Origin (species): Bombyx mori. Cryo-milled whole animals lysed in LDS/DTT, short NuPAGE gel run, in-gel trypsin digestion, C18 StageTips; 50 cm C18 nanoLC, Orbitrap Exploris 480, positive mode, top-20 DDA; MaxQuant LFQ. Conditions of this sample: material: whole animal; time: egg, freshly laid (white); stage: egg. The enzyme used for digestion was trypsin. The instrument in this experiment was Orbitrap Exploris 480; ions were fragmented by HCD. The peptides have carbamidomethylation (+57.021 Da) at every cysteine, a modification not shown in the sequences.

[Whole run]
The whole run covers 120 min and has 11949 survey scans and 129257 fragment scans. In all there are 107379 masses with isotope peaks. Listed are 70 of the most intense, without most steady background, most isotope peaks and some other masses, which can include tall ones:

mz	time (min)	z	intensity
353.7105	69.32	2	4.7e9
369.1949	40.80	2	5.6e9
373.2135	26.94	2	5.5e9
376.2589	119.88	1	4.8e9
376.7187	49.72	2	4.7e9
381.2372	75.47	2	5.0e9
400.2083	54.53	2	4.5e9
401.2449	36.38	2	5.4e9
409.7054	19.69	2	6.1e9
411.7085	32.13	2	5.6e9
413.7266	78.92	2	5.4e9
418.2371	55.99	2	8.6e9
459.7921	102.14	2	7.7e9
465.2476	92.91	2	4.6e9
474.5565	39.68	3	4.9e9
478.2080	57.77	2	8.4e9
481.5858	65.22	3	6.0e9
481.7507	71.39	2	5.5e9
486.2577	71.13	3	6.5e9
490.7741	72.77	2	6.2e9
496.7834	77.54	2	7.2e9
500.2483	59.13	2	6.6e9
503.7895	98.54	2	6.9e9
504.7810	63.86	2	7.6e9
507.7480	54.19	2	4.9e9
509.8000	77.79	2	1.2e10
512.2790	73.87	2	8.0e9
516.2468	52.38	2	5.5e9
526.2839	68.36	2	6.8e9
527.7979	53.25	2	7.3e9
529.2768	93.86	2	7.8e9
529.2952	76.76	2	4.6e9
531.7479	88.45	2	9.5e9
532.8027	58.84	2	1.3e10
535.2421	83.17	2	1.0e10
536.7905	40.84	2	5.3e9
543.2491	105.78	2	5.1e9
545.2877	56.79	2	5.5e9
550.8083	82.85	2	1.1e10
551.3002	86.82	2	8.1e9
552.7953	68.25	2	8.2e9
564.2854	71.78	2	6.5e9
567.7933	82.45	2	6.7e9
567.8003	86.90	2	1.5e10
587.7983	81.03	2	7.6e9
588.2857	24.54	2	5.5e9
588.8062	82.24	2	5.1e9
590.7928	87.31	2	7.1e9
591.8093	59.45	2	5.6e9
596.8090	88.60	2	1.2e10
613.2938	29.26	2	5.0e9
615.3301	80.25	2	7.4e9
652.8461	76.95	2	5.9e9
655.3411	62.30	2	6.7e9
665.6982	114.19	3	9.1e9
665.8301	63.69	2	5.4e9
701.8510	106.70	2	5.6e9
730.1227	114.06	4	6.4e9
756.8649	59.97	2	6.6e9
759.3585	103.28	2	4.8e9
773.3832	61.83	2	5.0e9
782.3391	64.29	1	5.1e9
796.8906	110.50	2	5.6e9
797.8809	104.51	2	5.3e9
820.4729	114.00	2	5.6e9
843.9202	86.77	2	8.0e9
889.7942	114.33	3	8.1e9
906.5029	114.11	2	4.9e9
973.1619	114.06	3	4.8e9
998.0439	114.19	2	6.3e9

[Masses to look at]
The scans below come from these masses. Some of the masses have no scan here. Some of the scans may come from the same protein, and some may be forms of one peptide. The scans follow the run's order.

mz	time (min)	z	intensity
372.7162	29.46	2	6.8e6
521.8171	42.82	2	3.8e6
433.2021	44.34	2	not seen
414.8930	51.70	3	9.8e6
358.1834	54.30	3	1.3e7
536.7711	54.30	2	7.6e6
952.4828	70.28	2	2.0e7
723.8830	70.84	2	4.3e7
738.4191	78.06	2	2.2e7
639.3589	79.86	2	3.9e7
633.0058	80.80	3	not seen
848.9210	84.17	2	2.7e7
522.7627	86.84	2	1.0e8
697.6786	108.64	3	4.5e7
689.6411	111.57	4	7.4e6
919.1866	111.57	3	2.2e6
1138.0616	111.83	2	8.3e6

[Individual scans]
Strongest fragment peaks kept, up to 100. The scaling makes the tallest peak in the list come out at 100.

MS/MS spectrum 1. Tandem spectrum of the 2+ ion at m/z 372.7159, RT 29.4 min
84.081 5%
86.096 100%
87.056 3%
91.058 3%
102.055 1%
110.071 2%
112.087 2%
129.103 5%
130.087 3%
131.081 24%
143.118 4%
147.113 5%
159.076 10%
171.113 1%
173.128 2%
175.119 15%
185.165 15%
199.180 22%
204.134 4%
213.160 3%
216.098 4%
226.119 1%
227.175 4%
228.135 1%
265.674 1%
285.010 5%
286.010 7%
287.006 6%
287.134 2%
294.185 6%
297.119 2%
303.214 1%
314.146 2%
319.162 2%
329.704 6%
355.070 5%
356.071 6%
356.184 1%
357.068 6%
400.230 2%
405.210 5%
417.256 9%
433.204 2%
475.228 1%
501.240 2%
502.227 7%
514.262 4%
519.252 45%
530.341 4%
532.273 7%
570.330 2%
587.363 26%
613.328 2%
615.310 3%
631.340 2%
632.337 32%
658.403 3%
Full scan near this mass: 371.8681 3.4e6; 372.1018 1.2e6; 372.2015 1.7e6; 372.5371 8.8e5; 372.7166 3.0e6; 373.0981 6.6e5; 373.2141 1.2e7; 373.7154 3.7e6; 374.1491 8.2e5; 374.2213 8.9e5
Possible sequences:
* LVVNDGK: secure
Protein: HIT domain-containing protein (693069, A0A8R2C9G6)
Identified fragments:
84.081 Imm-K-NH3
86.096 Imm-L/I
87.056 Imm-N
129.103 y1-H2O
130.087 y1-NH3
147.113 y1
185.165 a2
204.134 y2
213.160 b2
319.162 y3
433.204 y4
514.262 y5-H2O
532.273 y5
613.328 y6-H2O
631.340 y6

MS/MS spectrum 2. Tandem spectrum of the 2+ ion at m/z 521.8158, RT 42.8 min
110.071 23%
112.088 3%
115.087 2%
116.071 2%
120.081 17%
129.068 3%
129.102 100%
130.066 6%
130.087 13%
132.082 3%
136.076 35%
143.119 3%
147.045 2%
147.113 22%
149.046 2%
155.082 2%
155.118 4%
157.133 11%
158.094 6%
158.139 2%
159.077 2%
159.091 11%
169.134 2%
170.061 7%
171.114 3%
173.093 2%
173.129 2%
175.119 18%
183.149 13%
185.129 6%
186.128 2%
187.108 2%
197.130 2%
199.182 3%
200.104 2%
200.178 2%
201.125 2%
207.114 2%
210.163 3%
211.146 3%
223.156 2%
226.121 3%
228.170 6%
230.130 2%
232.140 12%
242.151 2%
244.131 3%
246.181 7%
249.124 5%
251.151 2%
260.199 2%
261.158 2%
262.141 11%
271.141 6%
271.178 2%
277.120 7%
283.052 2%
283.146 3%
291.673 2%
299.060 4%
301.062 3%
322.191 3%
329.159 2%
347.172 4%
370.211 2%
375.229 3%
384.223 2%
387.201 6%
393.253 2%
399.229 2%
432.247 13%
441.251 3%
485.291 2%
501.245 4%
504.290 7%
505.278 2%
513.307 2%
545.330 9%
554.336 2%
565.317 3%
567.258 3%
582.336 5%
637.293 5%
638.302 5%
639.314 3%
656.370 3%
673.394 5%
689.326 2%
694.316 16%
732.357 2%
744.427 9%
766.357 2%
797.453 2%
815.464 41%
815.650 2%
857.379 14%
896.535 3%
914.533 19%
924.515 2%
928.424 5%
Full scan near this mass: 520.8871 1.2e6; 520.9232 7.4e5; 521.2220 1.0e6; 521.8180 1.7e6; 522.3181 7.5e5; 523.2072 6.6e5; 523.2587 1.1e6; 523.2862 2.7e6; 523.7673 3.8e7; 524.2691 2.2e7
Possible sequences:
* KVAAQLGLDK: secure
Protein: HIT domain-containing protein (693069, A0A8R2C9G6)
Identified fragments:
129.102 y1-H2O
130.087 y1-NH3
147.113 y1
200.178 a2
210.163 b2-H2O
211.146 b2-NH3
228.170 b2
242.151 int. VAA
244.131 y2-H2O
262.141 y2
271.141 int. AAQ
370.211 int. VAAQ
375.229 y3
384.223 int. AAQL
399.229 y8-H2O++
432.247 y4
513.307 parent-NH3++
545.330 y5
656.370 y6-NH3
673.394 y6
744.427 y7
797.453 y8-H2O
815.464 y8
896.535 b9
914.533 y9

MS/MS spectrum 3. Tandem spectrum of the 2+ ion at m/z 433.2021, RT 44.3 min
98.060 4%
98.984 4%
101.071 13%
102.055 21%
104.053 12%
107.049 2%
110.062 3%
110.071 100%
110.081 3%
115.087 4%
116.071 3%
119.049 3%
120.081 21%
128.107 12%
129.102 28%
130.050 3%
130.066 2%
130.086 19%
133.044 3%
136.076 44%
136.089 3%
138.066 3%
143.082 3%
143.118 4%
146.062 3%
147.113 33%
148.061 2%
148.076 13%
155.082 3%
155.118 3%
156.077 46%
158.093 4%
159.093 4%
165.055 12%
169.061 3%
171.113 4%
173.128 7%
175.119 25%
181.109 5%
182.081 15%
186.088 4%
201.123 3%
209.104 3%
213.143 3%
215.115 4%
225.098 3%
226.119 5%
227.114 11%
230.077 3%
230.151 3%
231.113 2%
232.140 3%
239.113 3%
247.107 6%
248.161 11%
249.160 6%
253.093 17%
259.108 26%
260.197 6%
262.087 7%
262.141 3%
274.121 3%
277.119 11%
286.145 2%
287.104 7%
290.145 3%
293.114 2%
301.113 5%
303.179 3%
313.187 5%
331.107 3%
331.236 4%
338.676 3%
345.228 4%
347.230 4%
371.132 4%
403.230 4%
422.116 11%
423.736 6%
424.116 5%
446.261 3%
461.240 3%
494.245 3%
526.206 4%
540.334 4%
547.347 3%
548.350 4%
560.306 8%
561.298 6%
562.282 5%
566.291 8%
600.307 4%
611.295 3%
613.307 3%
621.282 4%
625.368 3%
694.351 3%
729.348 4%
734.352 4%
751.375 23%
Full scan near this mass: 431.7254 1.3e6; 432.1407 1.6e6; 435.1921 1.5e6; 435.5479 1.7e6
Possible sequences:
* HDWSLAH: outside chance
Protein: Proteasome subunit beta (A0A8R2ALR6), if the peptide is right
Identified fragments:
110.071 Imm-H
138.066 y1-H2O
156.077 y1
159.093 Imm-W
209.104 y2-H2O
225.098 a2
227.114 y2
253.093 b2
526.206 b4
613.307 y5
621.282 b5-H2O

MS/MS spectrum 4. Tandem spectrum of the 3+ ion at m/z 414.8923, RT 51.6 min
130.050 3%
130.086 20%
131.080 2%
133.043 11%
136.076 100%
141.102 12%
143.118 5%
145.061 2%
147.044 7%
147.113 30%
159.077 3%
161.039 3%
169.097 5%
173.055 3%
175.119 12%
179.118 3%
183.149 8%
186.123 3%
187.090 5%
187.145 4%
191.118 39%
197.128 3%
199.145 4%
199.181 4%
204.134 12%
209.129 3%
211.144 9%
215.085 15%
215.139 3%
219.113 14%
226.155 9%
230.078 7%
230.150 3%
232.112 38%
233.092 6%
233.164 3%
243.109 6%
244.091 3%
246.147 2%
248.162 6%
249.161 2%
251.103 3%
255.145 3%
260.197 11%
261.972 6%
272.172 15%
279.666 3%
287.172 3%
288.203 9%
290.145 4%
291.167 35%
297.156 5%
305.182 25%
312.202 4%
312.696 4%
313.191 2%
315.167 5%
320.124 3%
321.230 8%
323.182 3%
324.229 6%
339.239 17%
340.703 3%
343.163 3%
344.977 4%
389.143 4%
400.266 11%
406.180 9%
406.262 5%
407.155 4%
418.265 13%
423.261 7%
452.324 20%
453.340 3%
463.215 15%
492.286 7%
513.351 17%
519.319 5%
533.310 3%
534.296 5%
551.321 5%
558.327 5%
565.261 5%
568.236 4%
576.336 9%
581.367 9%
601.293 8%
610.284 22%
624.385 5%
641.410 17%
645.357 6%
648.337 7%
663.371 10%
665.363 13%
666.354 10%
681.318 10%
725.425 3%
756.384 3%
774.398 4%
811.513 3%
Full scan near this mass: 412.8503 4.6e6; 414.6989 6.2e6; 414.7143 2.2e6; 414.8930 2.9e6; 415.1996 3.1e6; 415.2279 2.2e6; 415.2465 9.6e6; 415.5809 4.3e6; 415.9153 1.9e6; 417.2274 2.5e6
Possible sequences:
* CVGDGLQLKPR: secure
Protein: Proteasome subunit beta (A0A8R2ALR6)
Identified fragments:
133.043 a1
175.119 y1
232.112 a2
255.145 y2-NH3
272.172 y2
312.696 y5-NH3++
400.266 y3
406.262 y7++
492.286 y9++
513.351 y4
533.310 y10-NH3++
624.385 y5-NH3
641.410 y5
811.513 y7

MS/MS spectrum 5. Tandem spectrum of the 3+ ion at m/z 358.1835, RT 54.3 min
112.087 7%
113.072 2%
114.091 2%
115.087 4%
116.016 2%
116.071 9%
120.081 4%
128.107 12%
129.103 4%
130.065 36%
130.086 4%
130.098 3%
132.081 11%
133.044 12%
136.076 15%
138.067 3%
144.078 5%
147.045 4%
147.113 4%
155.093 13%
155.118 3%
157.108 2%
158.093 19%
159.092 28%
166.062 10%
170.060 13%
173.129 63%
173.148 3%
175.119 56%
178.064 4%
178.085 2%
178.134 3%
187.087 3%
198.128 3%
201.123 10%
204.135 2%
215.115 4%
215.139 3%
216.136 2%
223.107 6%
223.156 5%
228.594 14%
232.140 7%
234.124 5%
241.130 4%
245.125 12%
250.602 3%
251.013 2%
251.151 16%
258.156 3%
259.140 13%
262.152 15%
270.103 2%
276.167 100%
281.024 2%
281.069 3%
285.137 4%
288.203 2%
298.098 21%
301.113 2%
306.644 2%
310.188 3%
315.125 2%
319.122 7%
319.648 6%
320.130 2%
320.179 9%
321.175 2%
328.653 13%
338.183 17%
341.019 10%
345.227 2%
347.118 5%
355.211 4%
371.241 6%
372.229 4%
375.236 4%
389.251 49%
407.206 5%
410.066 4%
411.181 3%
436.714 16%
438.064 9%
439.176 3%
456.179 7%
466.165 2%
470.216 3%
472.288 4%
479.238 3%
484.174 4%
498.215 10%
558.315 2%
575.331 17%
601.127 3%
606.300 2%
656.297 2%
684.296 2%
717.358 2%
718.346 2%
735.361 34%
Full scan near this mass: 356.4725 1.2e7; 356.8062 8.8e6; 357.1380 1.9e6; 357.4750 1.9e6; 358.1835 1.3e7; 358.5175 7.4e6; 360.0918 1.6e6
Possible sequences:
* SLHCWLTR: secure
Protein: Proteasome subunit beta (A0A8R2ALR6)
Identified fragments:
112.087 Imm-R-NH3
133.044 Imm-C(cam)
157.108 y1-H2O
158.093 y1-NH3
159.092 Imm-W
173.129 a2
175.119 y1
201.123 b2
215.139 int. LT
223.156 int. LH-CO
251.151 int. LH
258.156 y2-H2O
259.140 y2-NH3
270.103 int. HC-CO
276.167 y2
298.098 int. HC
310.188 a3
319.122 int. CW-CO
338.183 b3
347.118 int. CW
371.241 y3-H2O
372.229 y3-NH3
389.251 y3
411.181 int. LHC
436.714 y6++
470.216 a4
484.174 int. HCW
498.215 b4
575.331 y4
656.297 a5
684.296 b5
735.361 y5

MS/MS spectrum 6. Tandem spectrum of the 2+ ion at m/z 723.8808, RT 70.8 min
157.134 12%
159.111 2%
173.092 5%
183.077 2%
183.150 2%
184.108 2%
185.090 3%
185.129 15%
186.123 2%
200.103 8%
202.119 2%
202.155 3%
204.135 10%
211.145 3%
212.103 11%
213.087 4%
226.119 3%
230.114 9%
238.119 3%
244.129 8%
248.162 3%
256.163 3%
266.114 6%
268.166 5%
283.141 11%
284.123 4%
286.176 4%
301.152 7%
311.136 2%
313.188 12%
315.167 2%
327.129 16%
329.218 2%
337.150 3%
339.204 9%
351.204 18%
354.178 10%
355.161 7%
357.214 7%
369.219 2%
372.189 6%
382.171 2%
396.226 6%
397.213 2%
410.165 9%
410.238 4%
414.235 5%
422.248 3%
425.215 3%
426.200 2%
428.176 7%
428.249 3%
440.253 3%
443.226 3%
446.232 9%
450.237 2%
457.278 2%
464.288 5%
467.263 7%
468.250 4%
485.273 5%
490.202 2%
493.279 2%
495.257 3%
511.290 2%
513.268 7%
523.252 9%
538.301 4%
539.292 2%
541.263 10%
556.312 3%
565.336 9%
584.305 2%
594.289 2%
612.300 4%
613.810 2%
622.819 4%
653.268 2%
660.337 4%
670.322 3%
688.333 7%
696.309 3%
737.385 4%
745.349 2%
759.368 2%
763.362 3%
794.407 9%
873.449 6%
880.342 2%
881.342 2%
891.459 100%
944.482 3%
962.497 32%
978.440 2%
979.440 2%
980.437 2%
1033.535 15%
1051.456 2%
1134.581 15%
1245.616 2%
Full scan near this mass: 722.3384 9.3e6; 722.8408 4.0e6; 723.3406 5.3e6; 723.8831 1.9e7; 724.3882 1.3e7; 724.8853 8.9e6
Possible sequences:
* LAQTAAPGGDTIFGK: secure
Protein: HIT domain-containing protein (693069, A0A8R2C9G6)
Identified fragments:
157.134 a2
173.092 int. TA
185.129 b2
186.123 y2-H2O
200.103 int. AQ
202.119 int. QT-CO
204.135 y2
212.103 int. PGG
226.119 int. APG
230.114 int. QT
244.129 int. TAA
283.141 int. APGG
301.152 int. AQT
313.188 b3
327.129 int. PGGD
351.204 y3
372.189 int. AQTA
396.226 b4-H2O
397.213 b4-NH3
414.235 b4
428.176 int. PGGDT
446.232 y9++
457.278 a5
464.288 y4
467.263 b5-H2O
468.250 b5-NH3
485.273 b5
538.301 b6-H2O
541.263 int. PGGDTI
556.312 b6
565.336 y5
622.819 y13-H2O++
737.385 y7
794.407 y8
873.449 y9-H2O
891.459 y9
944.482 y10-H2O
962.497 y10
1033.535 y11
1134.581 y12
1245.616 y13-NH3

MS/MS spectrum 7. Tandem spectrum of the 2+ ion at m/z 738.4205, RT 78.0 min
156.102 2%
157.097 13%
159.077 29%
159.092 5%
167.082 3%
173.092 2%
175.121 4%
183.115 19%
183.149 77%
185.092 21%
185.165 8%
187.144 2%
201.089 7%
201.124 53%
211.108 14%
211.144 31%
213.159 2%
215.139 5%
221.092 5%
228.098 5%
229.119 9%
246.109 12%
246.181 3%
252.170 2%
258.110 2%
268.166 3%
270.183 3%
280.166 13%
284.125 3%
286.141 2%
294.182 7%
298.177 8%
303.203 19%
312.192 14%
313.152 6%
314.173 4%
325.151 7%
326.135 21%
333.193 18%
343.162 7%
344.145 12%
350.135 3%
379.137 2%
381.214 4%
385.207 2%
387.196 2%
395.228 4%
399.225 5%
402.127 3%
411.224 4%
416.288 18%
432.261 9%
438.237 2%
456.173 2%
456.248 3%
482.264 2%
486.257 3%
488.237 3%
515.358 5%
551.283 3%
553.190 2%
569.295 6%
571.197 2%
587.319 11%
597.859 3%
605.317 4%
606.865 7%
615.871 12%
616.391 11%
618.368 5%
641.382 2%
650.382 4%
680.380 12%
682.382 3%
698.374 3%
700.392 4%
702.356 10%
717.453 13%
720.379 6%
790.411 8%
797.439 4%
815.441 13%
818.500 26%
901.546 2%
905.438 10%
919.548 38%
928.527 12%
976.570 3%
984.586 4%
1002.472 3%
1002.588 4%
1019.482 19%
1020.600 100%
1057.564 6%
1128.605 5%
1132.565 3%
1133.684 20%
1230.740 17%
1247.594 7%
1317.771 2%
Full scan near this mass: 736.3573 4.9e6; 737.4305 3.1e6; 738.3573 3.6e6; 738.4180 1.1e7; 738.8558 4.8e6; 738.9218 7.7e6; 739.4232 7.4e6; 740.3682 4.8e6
Possible sequences:
* SASPITTTTTVIGVK: secure
Protein: Proteasome subunit beta (A0A8R2ALR6)
Identified fragments:
159.077 b2
228.098 b3-H2O
246.109 b3
246.181 y2
270.183 int. VIG
280.166 int. SPI-H2O
294.182 int. PIT-H2O
298.177 int. SPI
303.203 y3
312.192 int. PIT
325.151 b4-H2O
343.162 b4
399.225 int. SPIT
416.288 y4
438.237 b5-H2O
456.248 b5
515.358 y5
606.865 y12-H2O++
615.871 y12++
650.382 y13-H2O++
717.453 y7
818.500 y8
901.546 y9-H2O
919.548 y9
1002.588 y10-H2O
1020.600 y10
1133.684 y11
1230.740 y12
1317.771 y13

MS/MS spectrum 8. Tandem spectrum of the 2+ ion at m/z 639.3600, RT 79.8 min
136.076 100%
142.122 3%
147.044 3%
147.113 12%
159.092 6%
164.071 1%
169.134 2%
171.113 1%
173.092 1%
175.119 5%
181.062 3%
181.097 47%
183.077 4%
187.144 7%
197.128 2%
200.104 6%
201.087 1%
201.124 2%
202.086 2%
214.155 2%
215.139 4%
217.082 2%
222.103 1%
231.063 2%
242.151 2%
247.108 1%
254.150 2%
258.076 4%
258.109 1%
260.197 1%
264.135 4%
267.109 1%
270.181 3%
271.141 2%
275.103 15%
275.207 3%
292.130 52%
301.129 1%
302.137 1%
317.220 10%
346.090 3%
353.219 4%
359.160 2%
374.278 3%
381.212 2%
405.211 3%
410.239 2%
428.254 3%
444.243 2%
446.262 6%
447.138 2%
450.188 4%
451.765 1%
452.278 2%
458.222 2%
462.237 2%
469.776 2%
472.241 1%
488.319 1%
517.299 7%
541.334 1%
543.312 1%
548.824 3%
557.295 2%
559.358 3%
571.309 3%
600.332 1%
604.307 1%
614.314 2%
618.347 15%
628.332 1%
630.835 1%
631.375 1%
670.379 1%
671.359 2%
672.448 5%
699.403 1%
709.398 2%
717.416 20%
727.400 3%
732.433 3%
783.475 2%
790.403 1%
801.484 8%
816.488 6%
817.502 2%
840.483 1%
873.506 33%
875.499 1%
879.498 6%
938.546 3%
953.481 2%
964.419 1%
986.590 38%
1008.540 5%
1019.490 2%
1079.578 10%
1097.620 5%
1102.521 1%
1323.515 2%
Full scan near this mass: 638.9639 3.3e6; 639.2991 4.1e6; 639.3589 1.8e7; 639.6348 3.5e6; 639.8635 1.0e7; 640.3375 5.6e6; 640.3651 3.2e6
Possible sequences:
* YQLGVVTAEGIK: secure
Protein: Proteasome subunit beta (A0A8R2ALR6)
Identified fragments:
136.076 Imm-Y
147.113 y1
171.113 int. LG
173.092 int. TA
183.077 int. AE-H2O
201.087 int. AE
201.124 int. VT
214.155 int. QL-CO
242.151 int. QL
258.109 int. AEG
260.197 y2
264.135 a2
270.181 int. LGV
275.103 b2-NH3
292.130 b2
302.137 int. TAE
317.220 y3
405.211 b3
428.254 y4-H2O
446.262 y4
462.237 b4
517.299 y5
548.824 y11-H2O++
600.332 y6-H2O
618.347 y6
699.403 y7-H2O
717.416 y7
816.488 y8
873.506 y9
986.590 y10
1097.620 y11-NH3

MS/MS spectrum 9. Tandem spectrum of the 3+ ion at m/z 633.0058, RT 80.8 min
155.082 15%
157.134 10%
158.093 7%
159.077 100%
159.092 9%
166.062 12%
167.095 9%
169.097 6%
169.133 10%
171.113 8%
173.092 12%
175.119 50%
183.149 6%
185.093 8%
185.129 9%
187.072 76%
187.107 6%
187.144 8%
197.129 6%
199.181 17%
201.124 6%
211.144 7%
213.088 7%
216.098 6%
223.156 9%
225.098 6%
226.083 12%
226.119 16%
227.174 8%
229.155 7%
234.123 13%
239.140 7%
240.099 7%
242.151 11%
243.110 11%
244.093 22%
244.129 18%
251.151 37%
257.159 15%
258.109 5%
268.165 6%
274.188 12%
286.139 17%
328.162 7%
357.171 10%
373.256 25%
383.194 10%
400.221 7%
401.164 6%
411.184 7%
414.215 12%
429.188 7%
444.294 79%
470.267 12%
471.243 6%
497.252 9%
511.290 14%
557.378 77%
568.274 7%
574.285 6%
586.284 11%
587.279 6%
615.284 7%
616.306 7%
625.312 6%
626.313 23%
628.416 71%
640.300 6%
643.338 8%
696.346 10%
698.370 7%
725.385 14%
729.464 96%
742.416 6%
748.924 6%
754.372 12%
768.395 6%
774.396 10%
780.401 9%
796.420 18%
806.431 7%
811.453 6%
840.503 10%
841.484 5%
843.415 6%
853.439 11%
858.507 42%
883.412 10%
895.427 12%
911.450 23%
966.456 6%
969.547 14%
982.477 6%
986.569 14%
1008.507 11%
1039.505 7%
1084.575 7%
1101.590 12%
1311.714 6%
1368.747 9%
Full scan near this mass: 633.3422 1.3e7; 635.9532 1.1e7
Possible sequences:
* DAVDKGPLDQETAIAVVR: secure
Protein: Proteasome subunit beta (A0A8R2ALR6)
Identified fragments:
155.082 int. GP
157.134 int. AI-CO
158.093 y1-NH3
159.077 a2
171.113 int. AV
173.092 int. TA
175.119 y1
183.149 int. PL-CO
185.129 int. AI
187.072 b2
211.144 int. PL
216.098 int. DQ-CO
240.099 int. QE-H2O
244.093 int. DQ
244.129 int. DK
257.159 y2-NH3
258.109 int. QE
268.165 int. GPL
274.188 y2
286.139 b3
373.256 y3
383.194 int. GPLD
400.221 int. VDKG
401.164 b4
444.294 y4
557.378 y5
568.274 b6-H2O
586.284 b6
628.416 y6
729.464 y7
748.924 y14++
754.372 b15-NH3++
796.420 b8
806.431 y15++
840.503 y8-H2O
841.484 y8-NH3
853.439 b17-NH3++
858.507 y8
911.450 b9
969.547 y9-NH3
986.569 y9
1039.505 b10
1084.575 y10-NH3
1101.590 y10
1368.747 y13

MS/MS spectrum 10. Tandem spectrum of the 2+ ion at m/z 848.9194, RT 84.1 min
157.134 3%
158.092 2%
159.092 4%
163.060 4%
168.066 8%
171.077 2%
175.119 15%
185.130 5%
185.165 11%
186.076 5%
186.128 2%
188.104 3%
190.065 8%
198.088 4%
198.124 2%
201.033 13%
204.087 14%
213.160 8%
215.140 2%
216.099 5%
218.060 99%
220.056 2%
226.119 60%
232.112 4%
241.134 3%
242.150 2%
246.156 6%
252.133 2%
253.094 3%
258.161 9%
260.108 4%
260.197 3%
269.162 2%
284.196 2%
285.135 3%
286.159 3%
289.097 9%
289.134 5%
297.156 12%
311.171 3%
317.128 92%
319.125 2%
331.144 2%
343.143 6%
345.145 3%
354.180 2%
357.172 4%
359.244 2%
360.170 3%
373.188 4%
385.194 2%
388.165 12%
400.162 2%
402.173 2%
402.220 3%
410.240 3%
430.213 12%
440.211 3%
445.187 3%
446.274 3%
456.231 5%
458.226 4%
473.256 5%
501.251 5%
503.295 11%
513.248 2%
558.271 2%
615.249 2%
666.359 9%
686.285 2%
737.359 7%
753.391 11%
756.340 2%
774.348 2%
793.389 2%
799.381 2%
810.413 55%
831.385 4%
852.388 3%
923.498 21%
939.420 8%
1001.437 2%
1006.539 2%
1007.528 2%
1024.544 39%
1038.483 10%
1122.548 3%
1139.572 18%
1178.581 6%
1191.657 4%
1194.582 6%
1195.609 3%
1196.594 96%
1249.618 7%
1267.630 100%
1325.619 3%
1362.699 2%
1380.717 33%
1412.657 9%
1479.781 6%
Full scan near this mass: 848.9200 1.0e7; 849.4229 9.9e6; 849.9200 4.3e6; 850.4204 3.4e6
Possible sequences:
* GCVIAGDTLGSYGSLAR: secure
Protein: Proteasome subunit beta (A0A8R2ALR6)
Identified fragments:
157.134 int. IA-CO
158.092 y1-NH3
175.119 y1
185.130 int. IA
185.165 int. VI-CO
190.065 a2
213.160 int. VI
215.140 int. TL
218.060 b2
232.112 int. CV-CO
242.150 int. IAG
246.156 y2
260.108 int. CV
284.196 int. VIA
289.134 a3
317.128 b3
359.244 y3
373.188 int. CVI
402.220 a4
430.213 b4
446.274 y4
473.256 a5
501.251 b5
503.295 y5
558.271 b6
666.359 y6
753.391 y7
756.340 b8-H2O
774.348 b8
793.389 y8-NH3
810.413 y8
923.498 y9
1006.539 y10-H2O
1007.528 y10-NH3
1024.544 y10
1122.548 y11-NH3
1139.572 y11
1178.581 y12-H2O
1196.594 y12
1249.618 y13-H2O
1267.630 y13
1362.699 y14-H2O
1380.717 y14
1479.781 y15

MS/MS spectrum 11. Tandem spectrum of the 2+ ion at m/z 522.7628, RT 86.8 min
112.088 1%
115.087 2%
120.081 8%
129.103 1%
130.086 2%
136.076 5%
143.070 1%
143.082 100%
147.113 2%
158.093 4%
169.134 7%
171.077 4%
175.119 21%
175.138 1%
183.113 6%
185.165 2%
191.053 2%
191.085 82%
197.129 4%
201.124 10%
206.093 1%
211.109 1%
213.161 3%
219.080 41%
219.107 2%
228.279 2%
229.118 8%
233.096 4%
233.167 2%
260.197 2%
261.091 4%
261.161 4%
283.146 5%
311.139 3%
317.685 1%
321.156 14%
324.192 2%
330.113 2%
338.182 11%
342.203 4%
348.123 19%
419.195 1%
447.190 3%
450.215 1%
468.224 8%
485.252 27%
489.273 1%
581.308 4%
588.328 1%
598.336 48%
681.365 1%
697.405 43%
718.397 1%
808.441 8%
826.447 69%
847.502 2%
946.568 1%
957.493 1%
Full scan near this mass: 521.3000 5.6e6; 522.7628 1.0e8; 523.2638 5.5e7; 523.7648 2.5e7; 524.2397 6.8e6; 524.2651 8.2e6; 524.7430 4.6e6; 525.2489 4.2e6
Possible sequences:
* SMEVLFYR: secure
Protein: Proteasome subunit beta (A0A8R2ALR6)
Identified fragments:
112.088 Imm-R-NH3
120.081 Imm-F
136.076 Imm-Y
158.093 y1-NH3
175.119 y1
185.165 int. VL-CO
191.085 a2
201.124 int. EV-CO
211.109 int. EV-H2O
213.161 int. VL
219.080 b2
229.118 int. EV
233.096 int. ME-CO
233.167 int. LF-CO
261.091 int. ME
261.161 int. LF
283.146 int. FY-CO
311.139 int. FY
321.156 y2-NH3
324.192 int. EVL-H2O
330.113 b3-H2O
338.182 y2
342.203 int. EVL
348.123 b3
419.195 a4
447.190 b4
468.224 y3-NH3
485.252 y3
489.273 int. EVLF
581.308 y4-NH3
598.336 y4
697.405 y5
808.441 y6-H2O
826.447 y6
957.493 y7

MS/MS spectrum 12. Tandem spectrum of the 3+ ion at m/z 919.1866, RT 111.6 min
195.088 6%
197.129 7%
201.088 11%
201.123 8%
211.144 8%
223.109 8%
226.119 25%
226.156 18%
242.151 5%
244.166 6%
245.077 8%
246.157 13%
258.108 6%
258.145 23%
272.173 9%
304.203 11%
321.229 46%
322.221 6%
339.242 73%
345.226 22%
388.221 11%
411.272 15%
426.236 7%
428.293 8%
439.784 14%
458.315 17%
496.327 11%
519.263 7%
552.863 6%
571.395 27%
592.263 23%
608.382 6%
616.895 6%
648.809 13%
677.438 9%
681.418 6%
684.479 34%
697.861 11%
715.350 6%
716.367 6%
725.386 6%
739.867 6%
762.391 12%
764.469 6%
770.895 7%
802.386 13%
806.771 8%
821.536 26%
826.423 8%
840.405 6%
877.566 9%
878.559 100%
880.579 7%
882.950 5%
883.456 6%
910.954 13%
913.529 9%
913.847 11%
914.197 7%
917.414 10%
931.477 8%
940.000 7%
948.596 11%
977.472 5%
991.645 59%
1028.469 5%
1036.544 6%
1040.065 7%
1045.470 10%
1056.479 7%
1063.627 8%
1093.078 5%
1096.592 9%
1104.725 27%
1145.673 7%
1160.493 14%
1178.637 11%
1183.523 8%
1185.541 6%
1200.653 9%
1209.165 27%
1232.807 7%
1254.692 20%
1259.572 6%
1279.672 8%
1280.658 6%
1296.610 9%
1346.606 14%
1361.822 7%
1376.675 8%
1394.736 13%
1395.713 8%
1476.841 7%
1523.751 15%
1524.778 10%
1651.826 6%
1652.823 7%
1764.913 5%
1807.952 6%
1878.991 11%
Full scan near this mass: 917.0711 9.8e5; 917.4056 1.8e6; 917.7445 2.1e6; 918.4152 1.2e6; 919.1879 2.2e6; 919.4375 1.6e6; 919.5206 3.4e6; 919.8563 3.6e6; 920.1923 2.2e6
Possible sequences:
* KPIPQLSLADDTDEQLLGHLLIVAR: secure
Protein: HIT domain-containing protein (693069, A0A8R2C9G6)
Identified fragments:
195.088 int. GH
201.123 int. LS
211.144 int. PI
226.119 int. PQ
226.156 b2
242.151 int. QL
245.077 int. DE
246.157 y2
258.108 int. EQ
321.229 b3-H2O
339.242 b3
345.226 y3
411.272 y7++
426.236 int. PQLS
439.784 y8++
458.315 y4
496.327 y9++
552.863 y10++
571.395 y5
608.382 y11-NH3++
616.895 y11++
677.438 b6
681.418 y12++
684.479 y6
697.861 b13++
762.391 b14++
764.469 b7
821.536 y7
826.423 b15++
877.566 b8
878.559 y8
882.950 b16++
883.456 b16++ isotope
931.477 y17-NH3++
940.000 y17++
948.596 b9
991.645 y9
1036.544 b19++
1040.065 y19++
1063.627 b10
1093.078 b20++
1096.592 y20++
1104.725 y10
1178.637 b11
1200.653 y22-NH3++
1209.165 y22++
1232.807 y11
1279.672 b12
1361.822 y12
1394.736 b13
1476.841 y13
1523.751 b14
1651.826 b15
1652.823 b15 isotope
1764.913 b16
1807.952 y16
1878.991 y17

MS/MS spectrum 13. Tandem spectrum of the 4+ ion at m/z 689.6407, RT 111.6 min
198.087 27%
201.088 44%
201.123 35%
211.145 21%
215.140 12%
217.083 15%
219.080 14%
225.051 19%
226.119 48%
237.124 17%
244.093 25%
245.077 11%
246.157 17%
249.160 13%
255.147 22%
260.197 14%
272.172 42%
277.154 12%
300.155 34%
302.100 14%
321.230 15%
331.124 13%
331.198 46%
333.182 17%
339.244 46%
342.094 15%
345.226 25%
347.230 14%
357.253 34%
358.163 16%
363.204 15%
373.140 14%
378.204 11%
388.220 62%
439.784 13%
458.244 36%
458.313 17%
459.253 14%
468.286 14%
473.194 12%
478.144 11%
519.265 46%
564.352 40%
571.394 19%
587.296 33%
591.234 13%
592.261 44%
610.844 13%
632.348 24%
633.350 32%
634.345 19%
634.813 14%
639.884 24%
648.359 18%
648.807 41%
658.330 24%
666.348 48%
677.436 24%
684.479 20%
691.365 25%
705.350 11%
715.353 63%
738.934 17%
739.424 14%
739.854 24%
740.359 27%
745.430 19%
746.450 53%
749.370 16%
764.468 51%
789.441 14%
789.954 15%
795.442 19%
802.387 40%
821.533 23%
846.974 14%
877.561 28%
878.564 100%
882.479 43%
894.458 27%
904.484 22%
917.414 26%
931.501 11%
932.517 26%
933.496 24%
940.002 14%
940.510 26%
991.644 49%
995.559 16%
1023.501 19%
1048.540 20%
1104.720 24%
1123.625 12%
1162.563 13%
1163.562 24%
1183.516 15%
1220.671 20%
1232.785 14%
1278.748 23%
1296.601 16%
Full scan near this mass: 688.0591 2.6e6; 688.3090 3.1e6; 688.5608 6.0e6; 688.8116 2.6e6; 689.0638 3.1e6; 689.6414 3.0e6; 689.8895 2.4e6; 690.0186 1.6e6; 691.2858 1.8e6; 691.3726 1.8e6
The same neutral mass as scan 12, at another charge and at about the same time. The peaks in common include that scan's y6, y7, y8, y8++, y9, y10, y11 and y17++.
Possible sequences:
* KPIPQLSLADDTDEQLLGHLLIVAR: secure
Protein: HIT domain-containing protein (693069, A0A8R2C9G6)
Identified fragments:
246.157 y2
302.100 int. ADD
321.230 b3-H2O
339.244 b3
345.226 y3
439.784 y8++
458.313 y4
564.352 b5
571.394 y5
633.350 y23++++
677.436 b6
684.479 y6
691.365 b19+++
738.934 y13++
746.450 b7-H2O
764.468 b7
821.533 y7
846.974 y15++
877.561 b8
878.564 y8
904.484 y16++
931.501 y17-NH3++
940.002 y17++
940.510 y17++ isotope
991.644 y9
1104.720 y10
1232.785 y11
Probable co-eluting peptide: AEVYSHVHMELISVDQDSGAEWPR, 4+, precursor 689.58. Ions: b2 201.088, y2 272.172, b3 300.155, y4 587.296, y5 658.330, y6 715.353, y7 802.387, y8 917.414, b10 1183.516, b11 1296.601

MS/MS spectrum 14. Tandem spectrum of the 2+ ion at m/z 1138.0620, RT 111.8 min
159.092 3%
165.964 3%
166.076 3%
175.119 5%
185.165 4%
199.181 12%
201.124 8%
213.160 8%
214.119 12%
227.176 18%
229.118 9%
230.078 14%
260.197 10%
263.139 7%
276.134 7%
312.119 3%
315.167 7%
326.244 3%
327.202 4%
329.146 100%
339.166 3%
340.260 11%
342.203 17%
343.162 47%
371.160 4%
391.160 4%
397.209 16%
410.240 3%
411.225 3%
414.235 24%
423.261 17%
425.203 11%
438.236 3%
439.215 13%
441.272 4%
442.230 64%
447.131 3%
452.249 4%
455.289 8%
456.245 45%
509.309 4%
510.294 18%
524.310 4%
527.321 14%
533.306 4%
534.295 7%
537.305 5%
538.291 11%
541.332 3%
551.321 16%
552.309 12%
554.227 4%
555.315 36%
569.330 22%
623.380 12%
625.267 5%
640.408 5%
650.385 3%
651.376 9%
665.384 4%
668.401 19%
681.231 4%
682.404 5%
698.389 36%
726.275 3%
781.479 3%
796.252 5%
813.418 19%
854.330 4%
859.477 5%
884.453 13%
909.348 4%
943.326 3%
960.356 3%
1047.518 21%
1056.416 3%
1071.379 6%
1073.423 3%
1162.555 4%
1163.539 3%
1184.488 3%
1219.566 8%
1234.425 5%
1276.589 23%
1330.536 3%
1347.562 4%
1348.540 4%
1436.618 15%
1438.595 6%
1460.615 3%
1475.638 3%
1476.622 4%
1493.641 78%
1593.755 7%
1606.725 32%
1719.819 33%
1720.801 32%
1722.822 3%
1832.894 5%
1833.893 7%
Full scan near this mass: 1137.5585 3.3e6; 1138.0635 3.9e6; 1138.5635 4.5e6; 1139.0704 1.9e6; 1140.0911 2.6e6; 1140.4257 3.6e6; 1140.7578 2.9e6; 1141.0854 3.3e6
Possible sequences:
* VNDLILLGCGGDYADFQYLK at M+1: secure
Protein: Proteasome subunit beta (A0A8R2ALR6)
Identified fragments:
199.181 int. LI-CO
201.124 int. DL-CO
214.119 b2
227.176 int. LI
229.118 int. DL
230.078 int. ND
260.197 y2
276.134 int. FQ
312.119 b3-NH3
329.146 b3
340.260 int. LIL
342.203 int. DLI
343.162 int. NDL
391.160 int. DFQ
414.235 a4
423.261 y3
425.203 b4-NH3
442.230 b4
455.289 int. DLIL
456.245 int. NDLI
527.321 a5
533.306 y4-H2O
534.295 y4-NH3
537.305 b5-H2O
538.291 b5-NH3
551.321 y4
554.227 int. DFQY
555.315 b5
640.408 a6
650.385 b6-H2O
651.376 b6-NH3
668.401 b6
698.389 y5
781.479 b7
813.418 y6
884.453 y7
1047.518 y8
1162.555 y9
1219.566 y10
1276.589 y11
1436.618 y12
1475.638 y13-H2O
1476.622 y13-NH3
1493.641 y13
1606.725 y14
1719.819 y15
1832.894 y16
1833.893 y16 isotope

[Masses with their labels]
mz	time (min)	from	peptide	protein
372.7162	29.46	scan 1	LVVNDGK	HIT domain-containing protein (A0A8R2C9G6)
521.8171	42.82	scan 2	KVAAQLGLDK	HIT domain-containing protein (A0A8R2C9G6)
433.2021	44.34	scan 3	HDWSLAH (only a guess)	Proteasome subunit beta (A0A8R2ALR6), if the peptide is right
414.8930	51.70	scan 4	CVGDGLQLKPR	Proteasome subunit beta (A0A8R2ALR6)
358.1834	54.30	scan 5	SLHCWLTR	Proteasome subunit beta (A0A8R2ALR6)
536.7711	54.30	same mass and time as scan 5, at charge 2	SLHCWLTR	Proteasome subunit beta (A0A8R2ALR6)
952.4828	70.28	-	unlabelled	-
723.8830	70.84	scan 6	LAQTAAPGGDTIFGK	HIT domain-containing protein (A0A8R2C9G6)
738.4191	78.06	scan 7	SASPITTTTTVIGVK	Proteasome subunit beta (A0A8R2ALR6)
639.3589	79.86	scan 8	YQLGVVTAEGIK	Proteasome subunit beta (A0A8R2ALR6)
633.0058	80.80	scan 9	DAVDKGPLDQETAIAVVR	Proteasome subunit beta (A0A8R2ALR6)
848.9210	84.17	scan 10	GCVIAGDTLGSYGSLAR	Proteasome subunit beta (A0A8R2ALR6)
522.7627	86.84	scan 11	SMEVLFYR	Proteasome subunit beta (A0A8R2ALR6)
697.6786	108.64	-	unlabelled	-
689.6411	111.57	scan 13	KPIPQLSLADDTDEQLLGHLLIVAR	HIT domain-containing protein (A0A8R2C9G6)
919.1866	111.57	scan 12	KPIPQLSLADDTDEQLLGHLLIVAR	HIT domain-containing protein (A0A8R2C9G6)
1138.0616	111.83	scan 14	VNDLILLGCGGDYADFQYLK at M+1	Proteasome subunit beta (A0A8R2ALR6)

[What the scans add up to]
- Scans 1, 2, 6, 12 and 13: 4 peptides of HIT domain-containing protein (693069, A0A8R2C9G6). These scans cover residues 8-22, 59-93 and 98-104 of its 128 residues.
- Scans 4, 5, 7, 8, 9, 10, 11 and 14: 8 peptides of Proteasome subunit beta (A0A8R2ALR6). These scans cover residues 47-61, 65-81, 91-110, 122-140, 198-215, 217-224 and 232-243 of its 262 residues. Scan 3 may belong here too.